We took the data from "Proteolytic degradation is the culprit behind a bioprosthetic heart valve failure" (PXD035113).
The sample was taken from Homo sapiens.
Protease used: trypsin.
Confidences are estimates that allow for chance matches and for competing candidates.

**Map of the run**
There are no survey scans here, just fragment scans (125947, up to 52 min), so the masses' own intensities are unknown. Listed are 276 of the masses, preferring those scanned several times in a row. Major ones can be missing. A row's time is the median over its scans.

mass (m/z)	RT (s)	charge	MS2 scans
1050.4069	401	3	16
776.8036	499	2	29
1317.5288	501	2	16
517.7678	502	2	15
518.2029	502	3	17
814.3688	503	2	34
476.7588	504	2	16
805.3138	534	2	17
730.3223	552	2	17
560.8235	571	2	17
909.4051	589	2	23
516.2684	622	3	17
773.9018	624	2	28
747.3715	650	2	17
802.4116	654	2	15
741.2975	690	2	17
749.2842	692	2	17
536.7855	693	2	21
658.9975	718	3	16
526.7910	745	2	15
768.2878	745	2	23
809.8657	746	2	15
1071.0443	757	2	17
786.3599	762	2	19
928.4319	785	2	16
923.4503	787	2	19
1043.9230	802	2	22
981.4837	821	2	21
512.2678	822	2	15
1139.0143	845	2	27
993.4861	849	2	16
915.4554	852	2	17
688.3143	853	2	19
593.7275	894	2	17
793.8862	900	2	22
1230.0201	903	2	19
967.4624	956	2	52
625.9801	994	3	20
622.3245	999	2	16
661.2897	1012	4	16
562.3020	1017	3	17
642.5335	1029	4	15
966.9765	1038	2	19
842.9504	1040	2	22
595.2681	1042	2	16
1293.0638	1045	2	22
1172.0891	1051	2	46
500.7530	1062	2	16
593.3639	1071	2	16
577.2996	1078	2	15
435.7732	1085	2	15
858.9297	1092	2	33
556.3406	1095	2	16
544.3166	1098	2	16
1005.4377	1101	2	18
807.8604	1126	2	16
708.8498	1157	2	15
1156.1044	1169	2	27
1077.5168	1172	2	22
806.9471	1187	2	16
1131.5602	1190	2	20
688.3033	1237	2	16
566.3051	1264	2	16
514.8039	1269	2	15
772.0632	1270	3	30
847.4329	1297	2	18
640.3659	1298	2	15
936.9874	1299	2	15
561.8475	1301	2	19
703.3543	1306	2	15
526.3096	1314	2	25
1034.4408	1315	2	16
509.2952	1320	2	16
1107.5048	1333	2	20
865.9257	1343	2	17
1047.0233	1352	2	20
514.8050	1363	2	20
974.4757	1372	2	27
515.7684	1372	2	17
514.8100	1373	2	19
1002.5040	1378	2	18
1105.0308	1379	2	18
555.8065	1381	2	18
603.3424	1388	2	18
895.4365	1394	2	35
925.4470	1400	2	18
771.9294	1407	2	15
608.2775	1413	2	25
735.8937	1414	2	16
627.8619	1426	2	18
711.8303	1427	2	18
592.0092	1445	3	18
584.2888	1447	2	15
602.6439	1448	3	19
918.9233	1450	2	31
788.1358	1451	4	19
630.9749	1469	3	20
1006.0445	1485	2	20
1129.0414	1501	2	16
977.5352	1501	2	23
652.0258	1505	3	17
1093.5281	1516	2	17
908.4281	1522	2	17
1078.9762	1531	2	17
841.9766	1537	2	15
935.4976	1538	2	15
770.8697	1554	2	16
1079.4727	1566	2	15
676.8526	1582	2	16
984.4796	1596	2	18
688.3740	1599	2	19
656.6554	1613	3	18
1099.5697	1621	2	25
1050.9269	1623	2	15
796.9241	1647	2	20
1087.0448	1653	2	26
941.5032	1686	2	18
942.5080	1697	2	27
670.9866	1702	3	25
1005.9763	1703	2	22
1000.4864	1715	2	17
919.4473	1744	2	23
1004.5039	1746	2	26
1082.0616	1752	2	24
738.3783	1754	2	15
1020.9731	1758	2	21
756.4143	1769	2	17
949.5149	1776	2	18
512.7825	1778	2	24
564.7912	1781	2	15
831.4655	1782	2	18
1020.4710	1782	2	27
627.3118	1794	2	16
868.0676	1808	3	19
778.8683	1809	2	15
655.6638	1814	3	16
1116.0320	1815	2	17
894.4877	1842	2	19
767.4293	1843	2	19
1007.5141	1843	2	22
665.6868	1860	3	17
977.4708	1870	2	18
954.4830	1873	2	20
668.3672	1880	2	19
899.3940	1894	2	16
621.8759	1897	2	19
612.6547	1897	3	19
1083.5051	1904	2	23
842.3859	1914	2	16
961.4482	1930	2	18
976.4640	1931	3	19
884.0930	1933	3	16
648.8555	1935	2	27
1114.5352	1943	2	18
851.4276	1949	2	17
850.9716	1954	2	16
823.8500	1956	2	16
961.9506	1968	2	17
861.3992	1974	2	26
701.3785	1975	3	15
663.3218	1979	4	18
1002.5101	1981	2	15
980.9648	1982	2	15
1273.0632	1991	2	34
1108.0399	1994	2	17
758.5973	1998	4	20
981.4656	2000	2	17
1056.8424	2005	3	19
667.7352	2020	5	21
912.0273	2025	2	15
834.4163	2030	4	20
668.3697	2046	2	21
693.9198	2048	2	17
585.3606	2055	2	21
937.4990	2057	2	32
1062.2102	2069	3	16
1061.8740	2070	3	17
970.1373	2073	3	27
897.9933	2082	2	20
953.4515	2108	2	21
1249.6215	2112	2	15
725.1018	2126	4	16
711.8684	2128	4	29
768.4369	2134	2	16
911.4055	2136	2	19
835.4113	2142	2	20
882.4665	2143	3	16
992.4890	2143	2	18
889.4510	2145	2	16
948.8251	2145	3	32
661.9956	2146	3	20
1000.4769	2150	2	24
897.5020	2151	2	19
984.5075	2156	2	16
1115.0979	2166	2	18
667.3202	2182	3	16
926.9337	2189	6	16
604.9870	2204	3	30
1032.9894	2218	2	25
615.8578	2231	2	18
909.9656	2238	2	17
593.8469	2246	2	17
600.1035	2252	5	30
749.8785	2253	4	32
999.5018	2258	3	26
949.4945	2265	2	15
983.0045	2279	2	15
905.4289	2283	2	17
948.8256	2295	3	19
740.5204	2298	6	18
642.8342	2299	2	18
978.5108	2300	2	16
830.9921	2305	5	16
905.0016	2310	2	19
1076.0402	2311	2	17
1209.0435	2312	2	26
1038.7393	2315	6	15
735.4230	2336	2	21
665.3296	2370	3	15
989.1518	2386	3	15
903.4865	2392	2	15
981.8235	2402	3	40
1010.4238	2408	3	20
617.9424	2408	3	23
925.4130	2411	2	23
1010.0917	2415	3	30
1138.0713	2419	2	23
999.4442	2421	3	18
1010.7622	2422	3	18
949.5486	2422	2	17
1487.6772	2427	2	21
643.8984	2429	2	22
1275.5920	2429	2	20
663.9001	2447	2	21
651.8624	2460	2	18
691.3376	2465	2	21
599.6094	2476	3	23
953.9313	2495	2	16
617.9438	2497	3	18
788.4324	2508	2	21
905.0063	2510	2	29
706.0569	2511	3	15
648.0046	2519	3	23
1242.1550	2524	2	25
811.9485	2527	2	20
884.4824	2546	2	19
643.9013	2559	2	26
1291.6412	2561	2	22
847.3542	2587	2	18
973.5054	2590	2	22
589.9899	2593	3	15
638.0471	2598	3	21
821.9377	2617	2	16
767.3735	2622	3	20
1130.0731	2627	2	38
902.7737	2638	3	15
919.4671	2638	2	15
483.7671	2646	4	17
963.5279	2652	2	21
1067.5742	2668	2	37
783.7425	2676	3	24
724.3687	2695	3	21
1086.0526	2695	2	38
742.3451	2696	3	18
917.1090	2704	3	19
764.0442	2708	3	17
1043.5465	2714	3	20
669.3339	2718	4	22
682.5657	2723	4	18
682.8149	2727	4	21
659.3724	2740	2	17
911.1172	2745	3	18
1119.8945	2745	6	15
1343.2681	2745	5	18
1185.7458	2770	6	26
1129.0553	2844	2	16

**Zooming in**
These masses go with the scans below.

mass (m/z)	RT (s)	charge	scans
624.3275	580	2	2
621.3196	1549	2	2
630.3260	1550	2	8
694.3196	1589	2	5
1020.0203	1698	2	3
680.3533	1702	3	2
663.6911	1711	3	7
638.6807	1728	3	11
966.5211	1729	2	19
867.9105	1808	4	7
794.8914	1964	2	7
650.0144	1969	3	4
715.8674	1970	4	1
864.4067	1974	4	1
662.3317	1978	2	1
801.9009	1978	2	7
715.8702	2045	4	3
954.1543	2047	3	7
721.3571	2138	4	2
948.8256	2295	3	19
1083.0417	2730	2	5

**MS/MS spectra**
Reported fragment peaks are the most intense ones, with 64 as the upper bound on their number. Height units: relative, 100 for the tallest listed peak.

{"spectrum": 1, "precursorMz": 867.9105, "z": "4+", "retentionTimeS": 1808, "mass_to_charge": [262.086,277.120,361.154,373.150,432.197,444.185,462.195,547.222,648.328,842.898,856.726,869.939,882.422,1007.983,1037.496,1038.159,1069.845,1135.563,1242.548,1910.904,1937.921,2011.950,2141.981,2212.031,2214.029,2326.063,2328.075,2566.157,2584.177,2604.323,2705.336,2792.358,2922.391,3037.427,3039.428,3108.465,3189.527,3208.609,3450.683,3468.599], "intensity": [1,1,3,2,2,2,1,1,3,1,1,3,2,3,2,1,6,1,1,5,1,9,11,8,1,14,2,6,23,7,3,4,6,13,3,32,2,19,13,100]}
Plausible peptides: {"TC(cam)VADESAENC(cam)DKSLH(cam)TLFGDKLC(cam)TVATLR": 0.10, "TC(cam)VADESAENC(cam)DKSLHTLFGDK(cam)LC(cam)TVATLR": 0.05, "TC(cam)VADESAENC(cam)DK(cam)SLHTLFGDKLC(cam)TVATLR": 0.05}
The doubt is over which residue is modified.
Fragments explained for the leading candidate: 262.086 is b2, 361.154 is b3, 432.197 is b4, 547.222 is b5, 1069.845 is y28+++, 2922.391 is y25, 3037.427 is y26, 3108.465 is y27, 3189.527 is y28-H2O, 3468.599 is precursor

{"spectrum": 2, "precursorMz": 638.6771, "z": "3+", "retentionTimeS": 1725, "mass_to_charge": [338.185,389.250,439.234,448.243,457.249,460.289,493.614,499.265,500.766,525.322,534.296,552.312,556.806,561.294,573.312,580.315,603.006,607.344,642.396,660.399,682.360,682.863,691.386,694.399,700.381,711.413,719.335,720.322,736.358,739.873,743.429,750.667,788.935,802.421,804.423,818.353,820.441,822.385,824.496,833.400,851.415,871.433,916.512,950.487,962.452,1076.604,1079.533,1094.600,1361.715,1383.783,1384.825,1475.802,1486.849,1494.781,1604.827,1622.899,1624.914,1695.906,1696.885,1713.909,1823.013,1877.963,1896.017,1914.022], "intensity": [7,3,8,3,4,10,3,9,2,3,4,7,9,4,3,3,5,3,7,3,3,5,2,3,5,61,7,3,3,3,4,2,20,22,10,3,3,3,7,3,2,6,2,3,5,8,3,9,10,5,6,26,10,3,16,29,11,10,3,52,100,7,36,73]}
Plausible peptides: {"SLHTLFGDKLC(cam)T(-h2o)VATLR": 0.85}
Peaks accounted for: 338.185 is b3, 389.250 is y3, 439.234 is b4, 460.289 is y4, 499.265 is int. HTLF, 534.296 is b5-H2O, 552.312 is b5, 556.806 is b10++, 642.396 is y6, 788.935 is y14++, 802.421 is y7, 871.433 is b8, 1094.600 is b10-H2O, 1475.802 is y13, 1695.906 is y15-H2O, 1696.885 is y15-NH3, 1713.909 is y15, 1914.022 is precursor

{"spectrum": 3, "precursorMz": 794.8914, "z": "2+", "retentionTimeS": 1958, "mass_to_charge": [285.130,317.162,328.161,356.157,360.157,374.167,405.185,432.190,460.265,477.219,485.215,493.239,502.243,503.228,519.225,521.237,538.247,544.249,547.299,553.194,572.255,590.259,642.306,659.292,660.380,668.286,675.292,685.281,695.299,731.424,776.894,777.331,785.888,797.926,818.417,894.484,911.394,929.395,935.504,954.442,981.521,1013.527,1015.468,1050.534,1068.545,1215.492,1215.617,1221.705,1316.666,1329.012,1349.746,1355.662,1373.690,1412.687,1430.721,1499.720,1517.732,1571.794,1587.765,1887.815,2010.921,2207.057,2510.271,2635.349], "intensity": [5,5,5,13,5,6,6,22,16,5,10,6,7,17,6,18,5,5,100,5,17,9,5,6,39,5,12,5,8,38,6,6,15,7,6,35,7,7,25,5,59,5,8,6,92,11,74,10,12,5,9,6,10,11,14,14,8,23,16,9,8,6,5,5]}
Plausible peptides: {"ASGGTFSSYAISWVR": 0.99}
Peaks accounted for: 356.157 is b5-H2O, 374.167 is b5, 460.265 is y3, 493.239 is a6, 503.228 is b6-H2O, 521.237 is b6, 547.299 is y4, 590.259 is b7-H2O, 660.380 is y5, 695.299 is b8, 731.424 is y6, 785.888 is precursor-H2O++, 894.484 is y7, 911.394 is b10-H2O, 929.395 is b10, 981.521 is y8, 1050.534 is y9-H2O, 1068.545 is y9, 1215.617 is y10, 1316.666 is y11, 1355.662 is y12-H2O, 1373.690 is y12, 1412.687 is y13-H2O, 1430.721 is y13, 1499.720 is y14-H2O, 1517.732 is y14

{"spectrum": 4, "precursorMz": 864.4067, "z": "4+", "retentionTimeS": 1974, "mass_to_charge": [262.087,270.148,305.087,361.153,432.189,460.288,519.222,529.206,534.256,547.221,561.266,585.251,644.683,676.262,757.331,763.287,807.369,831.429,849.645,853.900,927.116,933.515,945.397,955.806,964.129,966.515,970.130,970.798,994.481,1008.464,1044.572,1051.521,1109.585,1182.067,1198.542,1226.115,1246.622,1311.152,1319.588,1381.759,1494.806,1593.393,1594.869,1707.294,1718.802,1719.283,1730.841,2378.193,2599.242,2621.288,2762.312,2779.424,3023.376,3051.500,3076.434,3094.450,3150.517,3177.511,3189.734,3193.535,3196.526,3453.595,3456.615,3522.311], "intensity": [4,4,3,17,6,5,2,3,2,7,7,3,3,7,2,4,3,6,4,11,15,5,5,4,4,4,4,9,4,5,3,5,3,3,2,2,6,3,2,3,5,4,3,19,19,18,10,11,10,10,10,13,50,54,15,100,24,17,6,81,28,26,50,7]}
Plausible peptides: {"TC(cam)VADESAENC(cam)DK(carb)SLHTLFGDKLC(cam)TVATLR": 0.35}
Peaks accounted for: 262.087 is b2, 361.153 is b3, 432.189 is b4, 460.288 is y4, 519.222 is a5, 529.206 is b5-H2O, 547.221 is b5, 644.683 is y17+++, 676.262 is b6, 763.287 is b7, 831.429 is y21+++, 927.116 is y24+++, 933.515 is y8, 966.515 is y17++, 970.130 is y25+++, 1008.464 is y26+++, 1044.572 is y9-NH3, 1109.585 is y19++, 1246.622 is y21++, 1311.152 is y22++, 1594.869 is y14, 2378.193 is y20, 2621.288 is y22, 2762.312 is y24-NH3, 3023.376 is y26, 3076.434 is y27-H2O, 3094.450 is y27, 3193.535 is y28

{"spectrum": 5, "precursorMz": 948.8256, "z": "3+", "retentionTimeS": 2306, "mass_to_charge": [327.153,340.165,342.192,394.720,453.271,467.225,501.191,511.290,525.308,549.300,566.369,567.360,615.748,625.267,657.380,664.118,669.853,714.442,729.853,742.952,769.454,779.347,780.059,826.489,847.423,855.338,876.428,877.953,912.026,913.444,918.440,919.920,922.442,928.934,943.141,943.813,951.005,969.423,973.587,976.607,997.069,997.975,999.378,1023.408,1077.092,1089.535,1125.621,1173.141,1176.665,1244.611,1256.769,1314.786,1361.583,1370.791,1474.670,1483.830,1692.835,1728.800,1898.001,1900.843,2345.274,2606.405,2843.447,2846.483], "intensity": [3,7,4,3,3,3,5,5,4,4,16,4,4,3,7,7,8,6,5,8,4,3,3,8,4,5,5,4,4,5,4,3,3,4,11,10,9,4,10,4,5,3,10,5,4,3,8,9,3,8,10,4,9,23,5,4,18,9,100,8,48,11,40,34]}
Plausible peptides: {"THTC(cam)PPC(cam)PAPELLGGPSVFLFPPKPK": 0.90}
Peaks accounted for: 340.165 is b3, 453.271 is int. PELL, 566.369 is y5, 615.748 is b11-H2O++, 657.380 is y12++, 912.026 is y17++, 943.141 is precursor-NH3+++, 973.587 is y8, 1173.141 is y22++, 1361.583 is b12, 1370.791 is y13, 1474.670 is b13, 2345.274 is y22

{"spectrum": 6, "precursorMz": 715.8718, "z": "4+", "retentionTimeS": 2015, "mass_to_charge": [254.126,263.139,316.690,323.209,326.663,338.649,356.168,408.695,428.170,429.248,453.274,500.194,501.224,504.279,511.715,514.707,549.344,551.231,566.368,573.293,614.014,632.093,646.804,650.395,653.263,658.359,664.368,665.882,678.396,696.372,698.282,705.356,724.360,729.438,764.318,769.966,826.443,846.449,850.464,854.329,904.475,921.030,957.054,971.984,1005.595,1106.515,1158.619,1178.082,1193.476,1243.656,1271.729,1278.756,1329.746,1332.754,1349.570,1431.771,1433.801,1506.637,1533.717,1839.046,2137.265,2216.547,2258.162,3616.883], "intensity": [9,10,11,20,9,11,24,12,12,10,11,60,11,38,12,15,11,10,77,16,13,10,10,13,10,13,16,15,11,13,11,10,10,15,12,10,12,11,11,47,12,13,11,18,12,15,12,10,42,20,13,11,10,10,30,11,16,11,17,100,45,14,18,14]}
Plausible peptides: unidentified

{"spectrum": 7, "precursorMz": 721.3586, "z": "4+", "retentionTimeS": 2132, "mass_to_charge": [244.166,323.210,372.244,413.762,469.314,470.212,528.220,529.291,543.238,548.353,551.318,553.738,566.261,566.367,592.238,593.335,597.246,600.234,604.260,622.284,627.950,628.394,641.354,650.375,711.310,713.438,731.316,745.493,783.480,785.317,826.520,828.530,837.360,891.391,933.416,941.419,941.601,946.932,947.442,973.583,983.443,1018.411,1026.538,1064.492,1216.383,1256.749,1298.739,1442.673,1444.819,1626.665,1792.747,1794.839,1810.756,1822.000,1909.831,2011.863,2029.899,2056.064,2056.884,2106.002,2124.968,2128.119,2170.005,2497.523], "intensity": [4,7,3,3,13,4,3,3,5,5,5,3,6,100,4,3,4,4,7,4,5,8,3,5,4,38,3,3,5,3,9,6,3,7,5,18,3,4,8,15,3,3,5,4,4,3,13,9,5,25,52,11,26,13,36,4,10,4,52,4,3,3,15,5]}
Plausible peptides: {"THTC(cam)PPC(cam)PAPELLGGPSVFLFPPKPK with a potassium ion in place of a proton (+37.956 Da); the site is not settled": 0.40}
Peaks accounted for: 244.166 is y2, 323.210 is int. PPK, 413.762 is y7++, 469.314 is y4, 566.367 is y5, 597.246 is b5, 713.438 is y6, 826.520 is y7, 973.583 is y8, 1256.749 is y11, 1626.665 is b15, 1792.747 is b17-H2O, 1810.756 is b17, 1909.831 is b18, 2056.884 is b19, 2170.005 is b20

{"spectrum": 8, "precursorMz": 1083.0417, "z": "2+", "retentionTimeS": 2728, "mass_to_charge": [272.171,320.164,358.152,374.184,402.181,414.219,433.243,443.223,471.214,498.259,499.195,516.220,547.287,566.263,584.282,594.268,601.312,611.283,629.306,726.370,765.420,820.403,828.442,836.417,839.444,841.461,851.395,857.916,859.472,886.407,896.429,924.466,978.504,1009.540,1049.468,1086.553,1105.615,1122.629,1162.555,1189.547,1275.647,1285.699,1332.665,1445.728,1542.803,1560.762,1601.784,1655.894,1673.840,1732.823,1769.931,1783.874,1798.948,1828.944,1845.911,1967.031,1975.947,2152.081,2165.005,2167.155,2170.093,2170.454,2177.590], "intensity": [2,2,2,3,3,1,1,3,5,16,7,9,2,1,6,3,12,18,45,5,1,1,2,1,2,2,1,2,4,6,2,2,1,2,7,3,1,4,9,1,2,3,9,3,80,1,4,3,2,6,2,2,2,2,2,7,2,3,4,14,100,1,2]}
Plausible peptides: {"SFAAGIQALGGTNINDAMLMAV": 0.60}
Peaks accounted for: 320.164 is y3, 433.243 is y4, 547.287 is b6, 841.461 is b9-H2O, 859.472 is b9, 1601.784 is b17, 1732.823 is b18, 1845.911 is b19

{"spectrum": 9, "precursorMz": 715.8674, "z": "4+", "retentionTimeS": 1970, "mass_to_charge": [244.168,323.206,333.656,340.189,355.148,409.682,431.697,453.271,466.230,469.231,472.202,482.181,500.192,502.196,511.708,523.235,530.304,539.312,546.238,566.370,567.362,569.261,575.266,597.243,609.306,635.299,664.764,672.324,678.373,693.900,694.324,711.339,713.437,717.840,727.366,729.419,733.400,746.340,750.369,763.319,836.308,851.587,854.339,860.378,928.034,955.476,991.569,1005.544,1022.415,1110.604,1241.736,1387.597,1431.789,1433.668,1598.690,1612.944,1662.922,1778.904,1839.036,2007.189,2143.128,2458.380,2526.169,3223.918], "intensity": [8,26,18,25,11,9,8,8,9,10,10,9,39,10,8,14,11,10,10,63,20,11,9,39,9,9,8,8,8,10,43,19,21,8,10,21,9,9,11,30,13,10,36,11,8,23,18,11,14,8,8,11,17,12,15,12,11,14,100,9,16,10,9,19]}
Plausible peptides: {"THTC(cam)PPC(cam)PAPELLGGP(ox)SVFLFPPKPK": 0.35}
Peaks accounted for: 244.168 is y2, 323.206 is int. PPK, 340.189 is int. PEL, 453.271 is int. PELL, 482.181 is b4-H2O, 500.192 is b4, 511.708 is b9++, 523.235 is int. PPC(cam)PA, 566.370 is y5, 597.243 is b5, 693.900 is y13++, 713.437 is y6, 836.308 is b7-H2O, 854.339 is b7, 1022.415 is b9, 1612.944 is y15, 1839.036 is y17

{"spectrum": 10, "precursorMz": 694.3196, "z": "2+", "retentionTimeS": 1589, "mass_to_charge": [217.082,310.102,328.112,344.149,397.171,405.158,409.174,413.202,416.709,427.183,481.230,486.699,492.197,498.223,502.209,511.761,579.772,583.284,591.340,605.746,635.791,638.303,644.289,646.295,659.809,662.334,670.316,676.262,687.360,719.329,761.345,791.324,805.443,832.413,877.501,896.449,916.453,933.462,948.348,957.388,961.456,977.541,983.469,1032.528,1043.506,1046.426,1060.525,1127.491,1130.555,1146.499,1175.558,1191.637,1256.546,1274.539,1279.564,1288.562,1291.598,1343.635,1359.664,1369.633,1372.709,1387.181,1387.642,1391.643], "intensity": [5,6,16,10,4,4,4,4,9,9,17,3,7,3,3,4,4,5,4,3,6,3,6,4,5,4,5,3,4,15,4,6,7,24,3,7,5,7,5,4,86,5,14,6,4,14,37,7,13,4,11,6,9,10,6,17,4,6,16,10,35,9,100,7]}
Plausible peptides: none found

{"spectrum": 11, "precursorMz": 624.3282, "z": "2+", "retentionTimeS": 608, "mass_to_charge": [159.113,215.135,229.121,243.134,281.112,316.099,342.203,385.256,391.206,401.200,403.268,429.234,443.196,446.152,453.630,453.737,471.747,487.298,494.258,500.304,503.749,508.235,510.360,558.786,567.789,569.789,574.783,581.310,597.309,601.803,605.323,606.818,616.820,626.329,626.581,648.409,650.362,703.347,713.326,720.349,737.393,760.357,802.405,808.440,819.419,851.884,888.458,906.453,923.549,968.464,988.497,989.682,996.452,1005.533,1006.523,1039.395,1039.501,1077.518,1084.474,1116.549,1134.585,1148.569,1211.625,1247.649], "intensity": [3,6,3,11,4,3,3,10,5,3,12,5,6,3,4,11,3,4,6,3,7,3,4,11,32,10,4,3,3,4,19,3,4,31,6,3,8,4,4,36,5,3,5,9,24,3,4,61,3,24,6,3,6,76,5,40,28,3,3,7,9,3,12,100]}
Plausible peptides: {"LEVSVDSDQKK": 0.99}
Peaks accounted for: 215.135 is a2, 243.134 is b2, 342.203 is b3, 385.256 is y3-H2O, 403.268 is y3, 429.234 is b4, 446.152 is int. DSDQ, 453.737 is y8++, 494.258 is y9-H2O++, 558.786 is y10-H2O++, 567.789 is y10++, 605.323 is y5, 720.349 is y6, 802.405 is y7-NH3, 819.419 is y7, 888.458 is y8-H2O, 906.453 is y8, 988.497 is y9-NH3, 1005.533 is y9, 1116.549 is y10-H2O, 1134.585 is y10, 1247.649 is precursor

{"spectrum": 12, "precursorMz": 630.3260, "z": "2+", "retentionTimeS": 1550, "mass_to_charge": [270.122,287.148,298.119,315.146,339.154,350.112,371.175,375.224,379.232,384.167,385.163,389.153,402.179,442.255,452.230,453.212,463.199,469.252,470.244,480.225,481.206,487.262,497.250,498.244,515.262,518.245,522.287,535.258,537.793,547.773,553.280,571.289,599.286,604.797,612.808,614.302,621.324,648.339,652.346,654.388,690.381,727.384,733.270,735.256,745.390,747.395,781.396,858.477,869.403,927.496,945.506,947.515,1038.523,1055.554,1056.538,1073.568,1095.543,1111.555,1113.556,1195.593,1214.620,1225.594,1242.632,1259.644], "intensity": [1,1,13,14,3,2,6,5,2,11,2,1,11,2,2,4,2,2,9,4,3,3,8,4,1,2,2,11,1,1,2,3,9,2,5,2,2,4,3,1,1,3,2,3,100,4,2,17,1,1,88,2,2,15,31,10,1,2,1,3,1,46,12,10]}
Plausible peptides: {"WQSIPLC(cam)VEK": 0.99}
Peaks accounted for: 287.148 is a2, 298.119 is b2-NH3, 315.146 is b2, 371.175 is int. PLC(cam), 375.224 is y3, 384.167 is b3-H2O, 402.179 is b3, 470.244 is int. PLC(cam)V, 497.250 is b4-H2O, 515.262 is b4, 535.258 is y4, 599.286 is int. PLC(cam)VE, 621.324 is precursor-H2O++, 648.339 is y5, 727.384 is y6-H2O, 745.390 is y6, 858.477 is y7, 927.496 is y8-H2O, 945.506 is y8, 1055.554 is y9-H2O, 1056.538 is y9-NH3, 1073.568 is y9, 1259.644 is precursor

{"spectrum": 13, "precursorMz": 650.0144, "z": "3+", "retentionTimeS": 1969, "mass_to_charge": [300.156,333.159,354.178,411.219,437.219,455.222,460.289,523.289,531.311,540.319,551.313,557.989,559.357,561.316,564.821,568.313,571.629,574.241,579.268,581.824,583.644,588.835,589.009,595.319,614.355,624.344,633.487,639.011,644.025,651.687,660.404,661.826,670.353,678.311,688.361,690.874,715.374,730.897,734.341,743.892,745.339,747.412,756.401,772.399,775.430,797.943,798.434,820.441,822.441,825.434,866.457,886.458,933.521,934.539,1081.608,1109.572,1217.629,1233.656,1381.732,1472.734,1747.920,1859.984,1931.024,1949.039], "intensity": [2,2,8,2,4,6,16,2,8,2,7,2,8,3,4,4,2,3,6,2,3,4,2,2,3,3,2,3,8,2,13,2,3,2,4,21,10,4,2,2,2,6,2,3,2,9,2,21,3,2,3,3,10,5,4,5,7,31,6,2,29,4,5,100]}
Plausible peptides: {"SLH(ox)TLFGDKLC(cam)TVATLR": 0.65}
Peaks accounted for: 354.178 is b3, 437.219 is b4-H2O, 455.222 is b4, 460.289 is y4, 531.311 is y9++, 540.319 is a5, 559.357 is y5, 568.313 is b5, 660.404 is y6, 690.874 is y12++, 715.374 is b6, 747.412 is y13++, 772.399 is b7, 797.943 is y14++, 820.441 is y7, 933.521 is y8, 1233.656 is y11, 1747.920 is y15

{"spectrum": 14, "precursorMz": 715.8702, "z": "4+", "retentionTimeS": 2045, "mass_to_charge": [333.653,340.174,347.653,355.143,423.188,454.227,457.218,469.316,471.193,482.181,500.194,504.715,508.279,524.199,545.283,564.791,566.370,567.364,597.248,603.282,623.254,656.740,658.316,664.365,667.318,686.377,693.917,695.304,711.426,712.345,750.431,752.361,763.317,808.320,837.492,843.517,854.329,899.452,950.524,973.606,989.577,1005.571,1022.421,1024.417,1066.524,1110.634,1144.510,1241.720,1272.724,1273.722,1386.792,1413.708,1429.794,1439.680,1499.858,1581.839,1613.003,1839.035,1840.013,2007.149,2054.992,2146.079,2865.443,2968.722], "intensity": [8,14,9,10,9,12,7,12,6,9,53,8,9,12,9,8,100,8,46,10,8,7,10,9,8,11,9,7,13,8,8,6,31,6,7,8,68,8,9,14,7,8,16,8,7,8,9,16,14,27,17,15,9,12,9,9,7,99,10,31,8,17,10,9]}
Plausible peptides: {"THTC(cam)PPC(cam)PAPELLGGP(ox)SVFLFPPKPK": 0.35}
Peaks accounted for: 347.653 is b6++, 355.143 is int. C(cam)PP, 469.316 is y4, 482.181 is b4-H2O, 500.194 is b4, 508.279 is int. PAPEL, 566.370 is y5, 597.248 is b5, 750.431 is y14++, 854.329 is b7, 973.606 is y8, 1022.421 is b9, 1272.724 is y11, 1386.792 is y13, 1499.858 is y14, 1839.035 is y17, 2007.149 is y19

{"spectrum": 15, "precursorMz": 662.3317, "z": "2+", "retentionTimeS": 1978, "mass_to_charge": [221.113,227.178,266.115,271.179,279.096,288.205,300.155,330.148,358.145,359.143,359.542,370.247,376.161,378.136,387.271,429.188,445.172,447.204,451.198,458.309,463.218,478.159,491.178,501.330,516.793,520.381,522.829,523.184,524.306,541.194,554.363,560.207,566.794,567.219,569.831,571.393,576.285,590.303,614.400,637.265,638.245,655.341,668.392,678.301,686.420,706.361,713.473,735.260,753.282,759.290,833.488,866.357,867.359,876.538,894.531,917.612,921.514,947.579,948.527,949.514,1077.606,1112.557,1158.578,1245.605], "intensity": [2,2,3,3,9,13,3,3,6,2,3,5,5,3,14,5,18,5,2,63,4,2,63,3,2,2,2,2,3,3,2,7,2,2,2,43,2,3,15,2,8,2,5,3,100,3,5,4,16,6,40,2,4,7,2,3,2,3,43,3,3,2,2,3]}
Plausible peptides: {"ET(-h2o)YDFDIAVLR": 0.55, "E(-h2o)TYDFDIAVLR": 0.35}
The doubt is over which residue is modified.
Fragments explained for the leading candidate: 271.179 is y2-NH3, 279.096 is int. YD, 288.205 is y2, 300.155 is int. DIA, 370.247 is y3-NH3, 387.271 is y3, 458.309 is y4, 491.178 is b4, 541.194 is int. YDFD, 554.363 is y5-NH3, 571.393 is y5, 638.245 is b5, 686.420 is y6, 735.260 is b6-H2O, 833.488 is y7, 866.357 is b7

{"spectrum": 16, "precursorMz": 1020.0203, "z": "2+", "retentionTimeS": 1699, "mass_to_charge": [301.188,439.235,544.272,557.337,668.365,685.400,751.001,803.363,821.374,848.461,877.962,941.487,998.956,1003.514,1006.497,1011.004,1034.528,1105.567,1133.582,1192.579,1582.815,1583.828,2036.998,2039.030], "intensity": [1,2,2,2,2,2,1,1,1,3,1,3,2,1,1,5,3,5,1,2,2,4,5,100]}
Plausible peptides: {"ASQGISNYLAWYQQKPGK": 0.99}
Peaks accounted for: 301.188 is y3, 439.235 is b5-H2O, 544.272 is b6, 557.337 is y5, 668.365 is y6-NH3, 685.400 is y6, 803.363 is b8-H2O, 821.374 is b8, 848.461 is y7, 1011.004 is precursor-H2O++, 1034.528 is y8, 1105.567 is y9, 1582.815 is y13, 2039.030 is precursor

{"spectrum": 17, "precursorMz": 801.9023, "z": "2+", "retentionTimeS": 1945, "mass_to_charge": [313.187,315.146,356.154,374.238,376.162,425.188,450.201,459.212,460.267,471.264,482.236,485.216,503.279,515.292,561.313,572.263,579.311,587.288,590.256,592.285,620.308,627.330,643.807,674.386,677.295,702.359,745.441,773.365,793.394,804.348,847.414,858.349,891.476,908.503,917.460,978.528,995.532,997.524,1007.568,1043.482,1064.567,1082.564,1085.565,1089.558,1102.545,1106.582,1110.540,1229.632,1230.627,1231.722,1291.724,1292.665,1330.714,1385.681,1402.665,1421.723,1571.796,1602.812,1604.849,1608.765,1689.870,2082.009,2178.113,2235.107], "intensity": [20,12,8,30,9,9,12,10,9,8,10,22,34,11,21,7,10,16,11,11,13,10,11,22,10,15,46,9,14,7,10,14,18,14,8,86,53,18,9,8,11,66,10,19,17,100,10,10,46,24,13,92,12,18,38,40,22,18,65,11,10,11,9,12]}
Against scan 3, the neutral mass is about 14.02 Da heavier. Moved by the same mass: scan 3's y4 to 561.313, y5 to 674.386, y6 to 745.441, y7 to 908.503, y8 to 995.532.
Plausible peptides: {"ASGGTFSSYAISWVR(me)": 0.60}
Peaks accounted for: 356.154 is b5-H2O, 561.313 is y4, 590.256 is b7-H2O, 674.386 is y5, 677.295 is b8-H2O, 745.441 is y6, 793.394 is precursor-NH3++, 858.349 is b9, 891.476 is y7-NH3, 908.503 is y7, 995.532 is y8, 1064.567 is y9-H2O, 1082.564 is y9, 1229.632 is y10

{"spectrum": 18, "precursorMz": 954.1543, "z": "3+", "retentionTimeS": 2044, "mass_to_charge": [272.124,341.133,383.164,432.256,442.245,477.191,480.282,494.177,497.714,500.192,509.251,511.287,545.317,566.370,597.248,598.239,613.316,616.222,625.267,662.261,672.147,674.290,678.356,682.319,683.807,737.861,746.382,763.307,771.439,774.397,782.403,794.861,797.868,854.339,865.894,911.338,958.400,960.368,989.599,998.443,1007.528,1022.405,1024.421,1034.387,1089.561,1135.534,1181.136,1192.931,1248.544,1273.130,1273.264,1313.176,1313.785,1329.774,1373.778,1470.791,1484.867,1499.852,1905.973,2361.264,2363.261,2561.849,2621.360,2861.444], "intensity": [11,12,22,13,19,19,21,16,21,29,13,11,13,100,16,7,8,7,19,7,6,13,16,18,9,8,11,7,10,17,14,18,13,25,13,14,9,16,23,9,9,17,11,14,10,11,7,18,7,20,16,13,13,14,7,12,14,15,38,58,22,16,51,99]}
Plausible peptides: {"THTC(cam)PPC(cam)PAPELLGGP(ox)SVFLFPPKPK": 0.35}
Peaks accounted for: 500.192 is b4, 566.370 is y5, 597.248 is b5, 794.861 is b15++, 854.339 is b7, 1022.405 is b9, 1181.136 is y22++, 1329.774 is y12, 1499.852 is y14, 2361.264 is y22

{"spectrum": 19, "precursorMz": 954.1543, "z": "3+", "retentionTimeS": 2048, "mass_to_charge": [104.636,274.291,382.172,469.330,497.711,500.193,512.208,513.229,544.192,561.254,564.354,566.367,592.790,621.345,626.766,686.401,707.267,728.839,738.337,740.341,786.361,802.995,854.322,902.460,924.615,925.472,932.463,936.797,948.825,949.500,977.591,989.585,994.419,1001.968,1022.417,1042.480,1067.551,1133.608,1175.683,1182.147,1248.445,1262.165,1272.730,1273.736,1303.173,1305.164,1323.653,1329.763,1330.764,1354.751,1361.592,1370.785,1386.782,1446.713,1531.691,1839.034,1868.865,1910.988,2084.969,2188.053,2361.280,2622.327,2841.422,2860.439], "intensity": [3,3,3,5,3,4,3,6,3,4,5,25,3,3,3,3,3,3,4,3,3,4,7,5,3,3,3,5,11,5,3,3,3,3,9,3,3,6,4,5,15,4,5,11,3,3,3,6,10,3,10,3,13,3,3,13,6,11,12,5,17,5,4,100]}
Plausible peptides: unassigned

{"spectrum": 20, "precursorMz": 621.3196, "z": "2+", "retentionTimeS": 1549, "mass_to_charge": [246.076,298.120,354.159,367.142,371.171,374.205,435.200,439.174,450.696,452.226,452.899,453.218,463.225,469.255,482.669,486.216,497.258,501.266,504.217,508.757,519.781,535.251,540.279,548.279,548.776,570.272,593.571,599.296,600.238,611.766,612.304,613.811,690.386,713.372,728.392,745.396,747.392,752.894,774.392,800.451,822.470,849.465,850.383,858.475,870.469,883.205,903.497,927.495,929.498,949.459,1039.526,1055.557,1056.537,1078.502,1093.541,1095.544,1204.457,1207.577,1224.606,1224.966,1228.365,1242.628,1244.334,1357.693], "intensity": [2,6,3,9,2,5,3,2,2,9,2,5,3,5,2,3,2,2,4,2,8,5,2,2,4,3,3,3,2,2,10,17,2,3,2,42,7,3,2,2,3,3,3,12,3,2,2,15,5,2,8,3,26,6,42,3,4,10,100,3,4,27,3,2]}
Against scan 12, this peptide measures about 18.01 Da lighter. Recurring here: that scan's y4, y6 and y7. Moved by the same mass: scan 12's b4 to 497.258, y8 to 927.495, y9 to 1055.557.
Plausible peptides: {"WQS(-h2o)IPLC(cam)VEK": 0.90}
Peaks accounted for: 298.120 is b2-NH3, 367.142 is b3-NH3, 469.255 is a4, 497.258 is b4, 535.251 is y4, 612.304 is precursor-H2O++, 745.396 is y6, 850.383 is b7-NH3, 858.475 is y7, 927.495 is y8, 949.459 is b8-NH3, 1055.557 is y9, 1078.502 is b9-NH3, 1095.544 is b9

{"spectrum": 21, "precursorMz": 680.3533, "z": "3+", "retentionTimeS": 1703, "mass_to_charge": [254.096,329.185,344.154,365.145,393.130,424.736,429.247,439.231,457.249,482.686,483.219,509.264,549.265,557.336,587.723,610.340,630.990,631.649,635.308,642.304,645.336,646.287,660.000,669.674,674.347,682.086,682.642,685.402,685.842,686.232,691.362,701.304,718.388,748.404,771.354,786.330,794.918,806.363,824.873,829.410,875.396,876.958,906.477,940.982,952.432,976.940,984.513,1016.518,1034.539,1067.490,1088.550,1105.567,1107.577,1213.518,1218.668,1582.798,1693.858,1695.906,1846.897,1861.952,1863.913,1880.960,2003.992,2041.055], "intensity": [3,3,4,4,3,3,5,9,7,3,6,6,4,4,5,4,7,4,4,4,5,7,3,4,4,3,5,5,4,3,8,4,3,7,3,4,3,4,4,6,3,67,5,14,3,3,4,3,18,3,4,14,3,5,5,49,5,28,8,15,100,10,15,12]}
The same neutral mass as scan 16, at another charge and at about the same time. The peaks in common include scan 16's y5, y6, y8, y9 and y13.
Plausible peptides: {"ASQGISNYLAWYQQKPGK": 0.90}
Peaks accounted for: 344.154 is b4, 365.145 is int. SNY, 424.736 is y7++, 429.247 is a5, 439.231 is b5-H2O, 457.249 is b5, 509.264 is y8-NH3++, 557.336 is y5, 674.347 is precursor-H2O+++, 685.402 is y6, 691.362 is y11++, 876.958 is y15++, 940.982 is y16++, 984.513 is y17++, 1034.539 is y8, 1088.550 is y9-NH3, 1105.567 is y9, 1218.668 is y10, 1582.798 is y13, 1695.906 is y14, 1863.913 is y16-NH3, 1880.960 is y16

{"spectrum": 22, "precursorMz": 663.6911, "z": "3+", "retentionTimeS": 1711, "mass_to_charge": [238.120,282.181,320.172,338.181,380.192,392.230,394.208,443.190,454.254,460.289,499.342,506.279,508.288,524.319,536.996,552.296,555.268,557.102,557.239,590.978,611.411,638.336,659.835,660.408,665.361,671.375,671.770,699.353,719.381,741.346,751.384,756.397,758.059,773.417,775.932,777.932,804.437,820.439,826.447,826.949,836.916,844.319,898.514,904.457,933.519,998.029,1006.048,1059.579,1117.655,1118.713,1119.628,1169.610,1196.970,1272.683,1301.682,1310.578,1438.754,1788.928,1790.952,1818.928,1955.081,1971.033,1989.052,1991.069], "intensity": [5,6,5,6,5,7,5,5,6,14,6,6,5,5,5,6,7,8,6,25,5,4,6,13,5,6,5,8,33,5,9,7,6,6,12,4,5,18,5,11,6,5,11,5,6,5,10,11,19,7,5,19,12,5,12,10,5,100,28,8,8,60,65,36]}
Compared with scan 2, this peptide measures about 75.04 Da heavier. The peaks in common include scan 2's b3 and y4. Moved by the same mass, divided by the ion's charge: that scan's y14++ to 826.447, y15 to 1788.928.
Plausible peptides: {"SLHTLFGDK(cam)LC(cam)TVATLR": 0.50, "SLHTLFGD(cam)KLC(cam)TVATLR": 0.25}
The doubt is over which residue is modified.
Fragments explained for the leading candidate: 320.172 is b3-H2O, 338.181 is b3, 460.289 is y4, 660.408 is y6, 719.381 is y12++, 756.397 is b7, 775.932 is y13++, 820.439 is y7, 826.447 is y14++, 933.519 is y8, 1169.610 is b10, 1272.683 is y11-H2O, 1788.928 is y15, 1989.052 is precursor

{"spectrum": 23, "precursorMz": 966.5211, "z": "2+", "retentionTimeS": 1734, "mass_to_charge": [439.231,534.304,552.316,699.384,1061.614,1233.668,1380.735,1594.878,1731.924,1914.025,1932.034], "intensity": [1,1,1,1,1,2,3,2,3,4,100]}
Compared with scan 2, the neutral mass is about 18.02 Da heavier. Recurring here: scan 2's b4 and b5. Shifted by that mass: scan 2's y15 to 1731.924.
Plausible peptides: {"SLHTLFGDKLC(cam)TVATLR": 0.90}
Peaks accounted for: 439.231 is b4, 534.304 is b5-H2O, 552.316 is b5, 699.384 is b6, 1061.614 is y9, 1233.668 is y11, 1380.735 is y12, 1594.878 is y14, 1731.924 is y15, 1932.034 is precursor

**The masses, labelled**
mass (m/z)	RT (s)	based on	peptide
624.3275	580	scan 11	LEVSVDSDQKK
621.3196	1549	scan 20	WQS(-h2o)IPLC(cam)VEK
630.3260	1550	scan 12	WQSIPLC(cam)VEK
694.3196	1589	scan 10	unknown
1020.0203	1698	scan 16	ASQGISNYLAWYQQKPGK
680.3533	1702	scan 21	ASQGISNYLAWYQQKPGK
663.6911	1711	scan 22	SLHTLFGDK(cam)LC(cam)TVATLR (uncertain)
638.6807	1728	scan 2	SLHTLFGDKLC(cam)T(-h2o)VATLR
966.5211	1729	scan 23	SLHTLFGDKLC(cam)TVATLR
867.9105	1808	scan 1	TC(cam)VADESAENC(cam)DKSLH(cam)TLFGDKLC(cam)TVATLR (only a guess)
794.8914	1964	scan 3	ASGGTFSSYAISWVR
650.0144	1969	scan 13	SLH(ox)TLFGDKLC(cam)TVATLR (uncertain)
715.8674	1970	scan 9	THTC(cam)PPC(cam)PAPELLGGP(ox)SVFLFPPKPK (only a guess)
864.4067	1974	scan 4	TC(cam)VADESAENC(cam)DK(carb)SLHTLFGDKLC(cam)TVATLR (only a guess)
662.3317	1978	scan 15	ET(-h2o)YDFDIAVLR (site uncertain)
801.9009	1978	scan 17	ASGGTFSSYAISWVR(me) (uncertain)
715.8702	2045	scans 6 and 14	THTC(cam)PPC(cam)PAPELLGGP(ox)SVFLFPPKPK (only a guess)
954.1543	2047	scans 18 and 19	THTC(cam)PPC(cam)PAPELLGGP(ox)SVFLFPPKPK (only a guess)
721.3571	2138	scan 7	THTC(cam)PPC(cam)PAPELLGGPSVFLFPPKPK with a potassium ion in place of a proton (+37.956 Da); the site is not settled (only a guess)
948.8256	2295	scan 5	THTC(cam)PPC(cam)PAPELLGGPSVFLFPPKPK
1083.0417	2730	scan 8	SFAAGIQALGGTNINDAMLMAV (uncertain)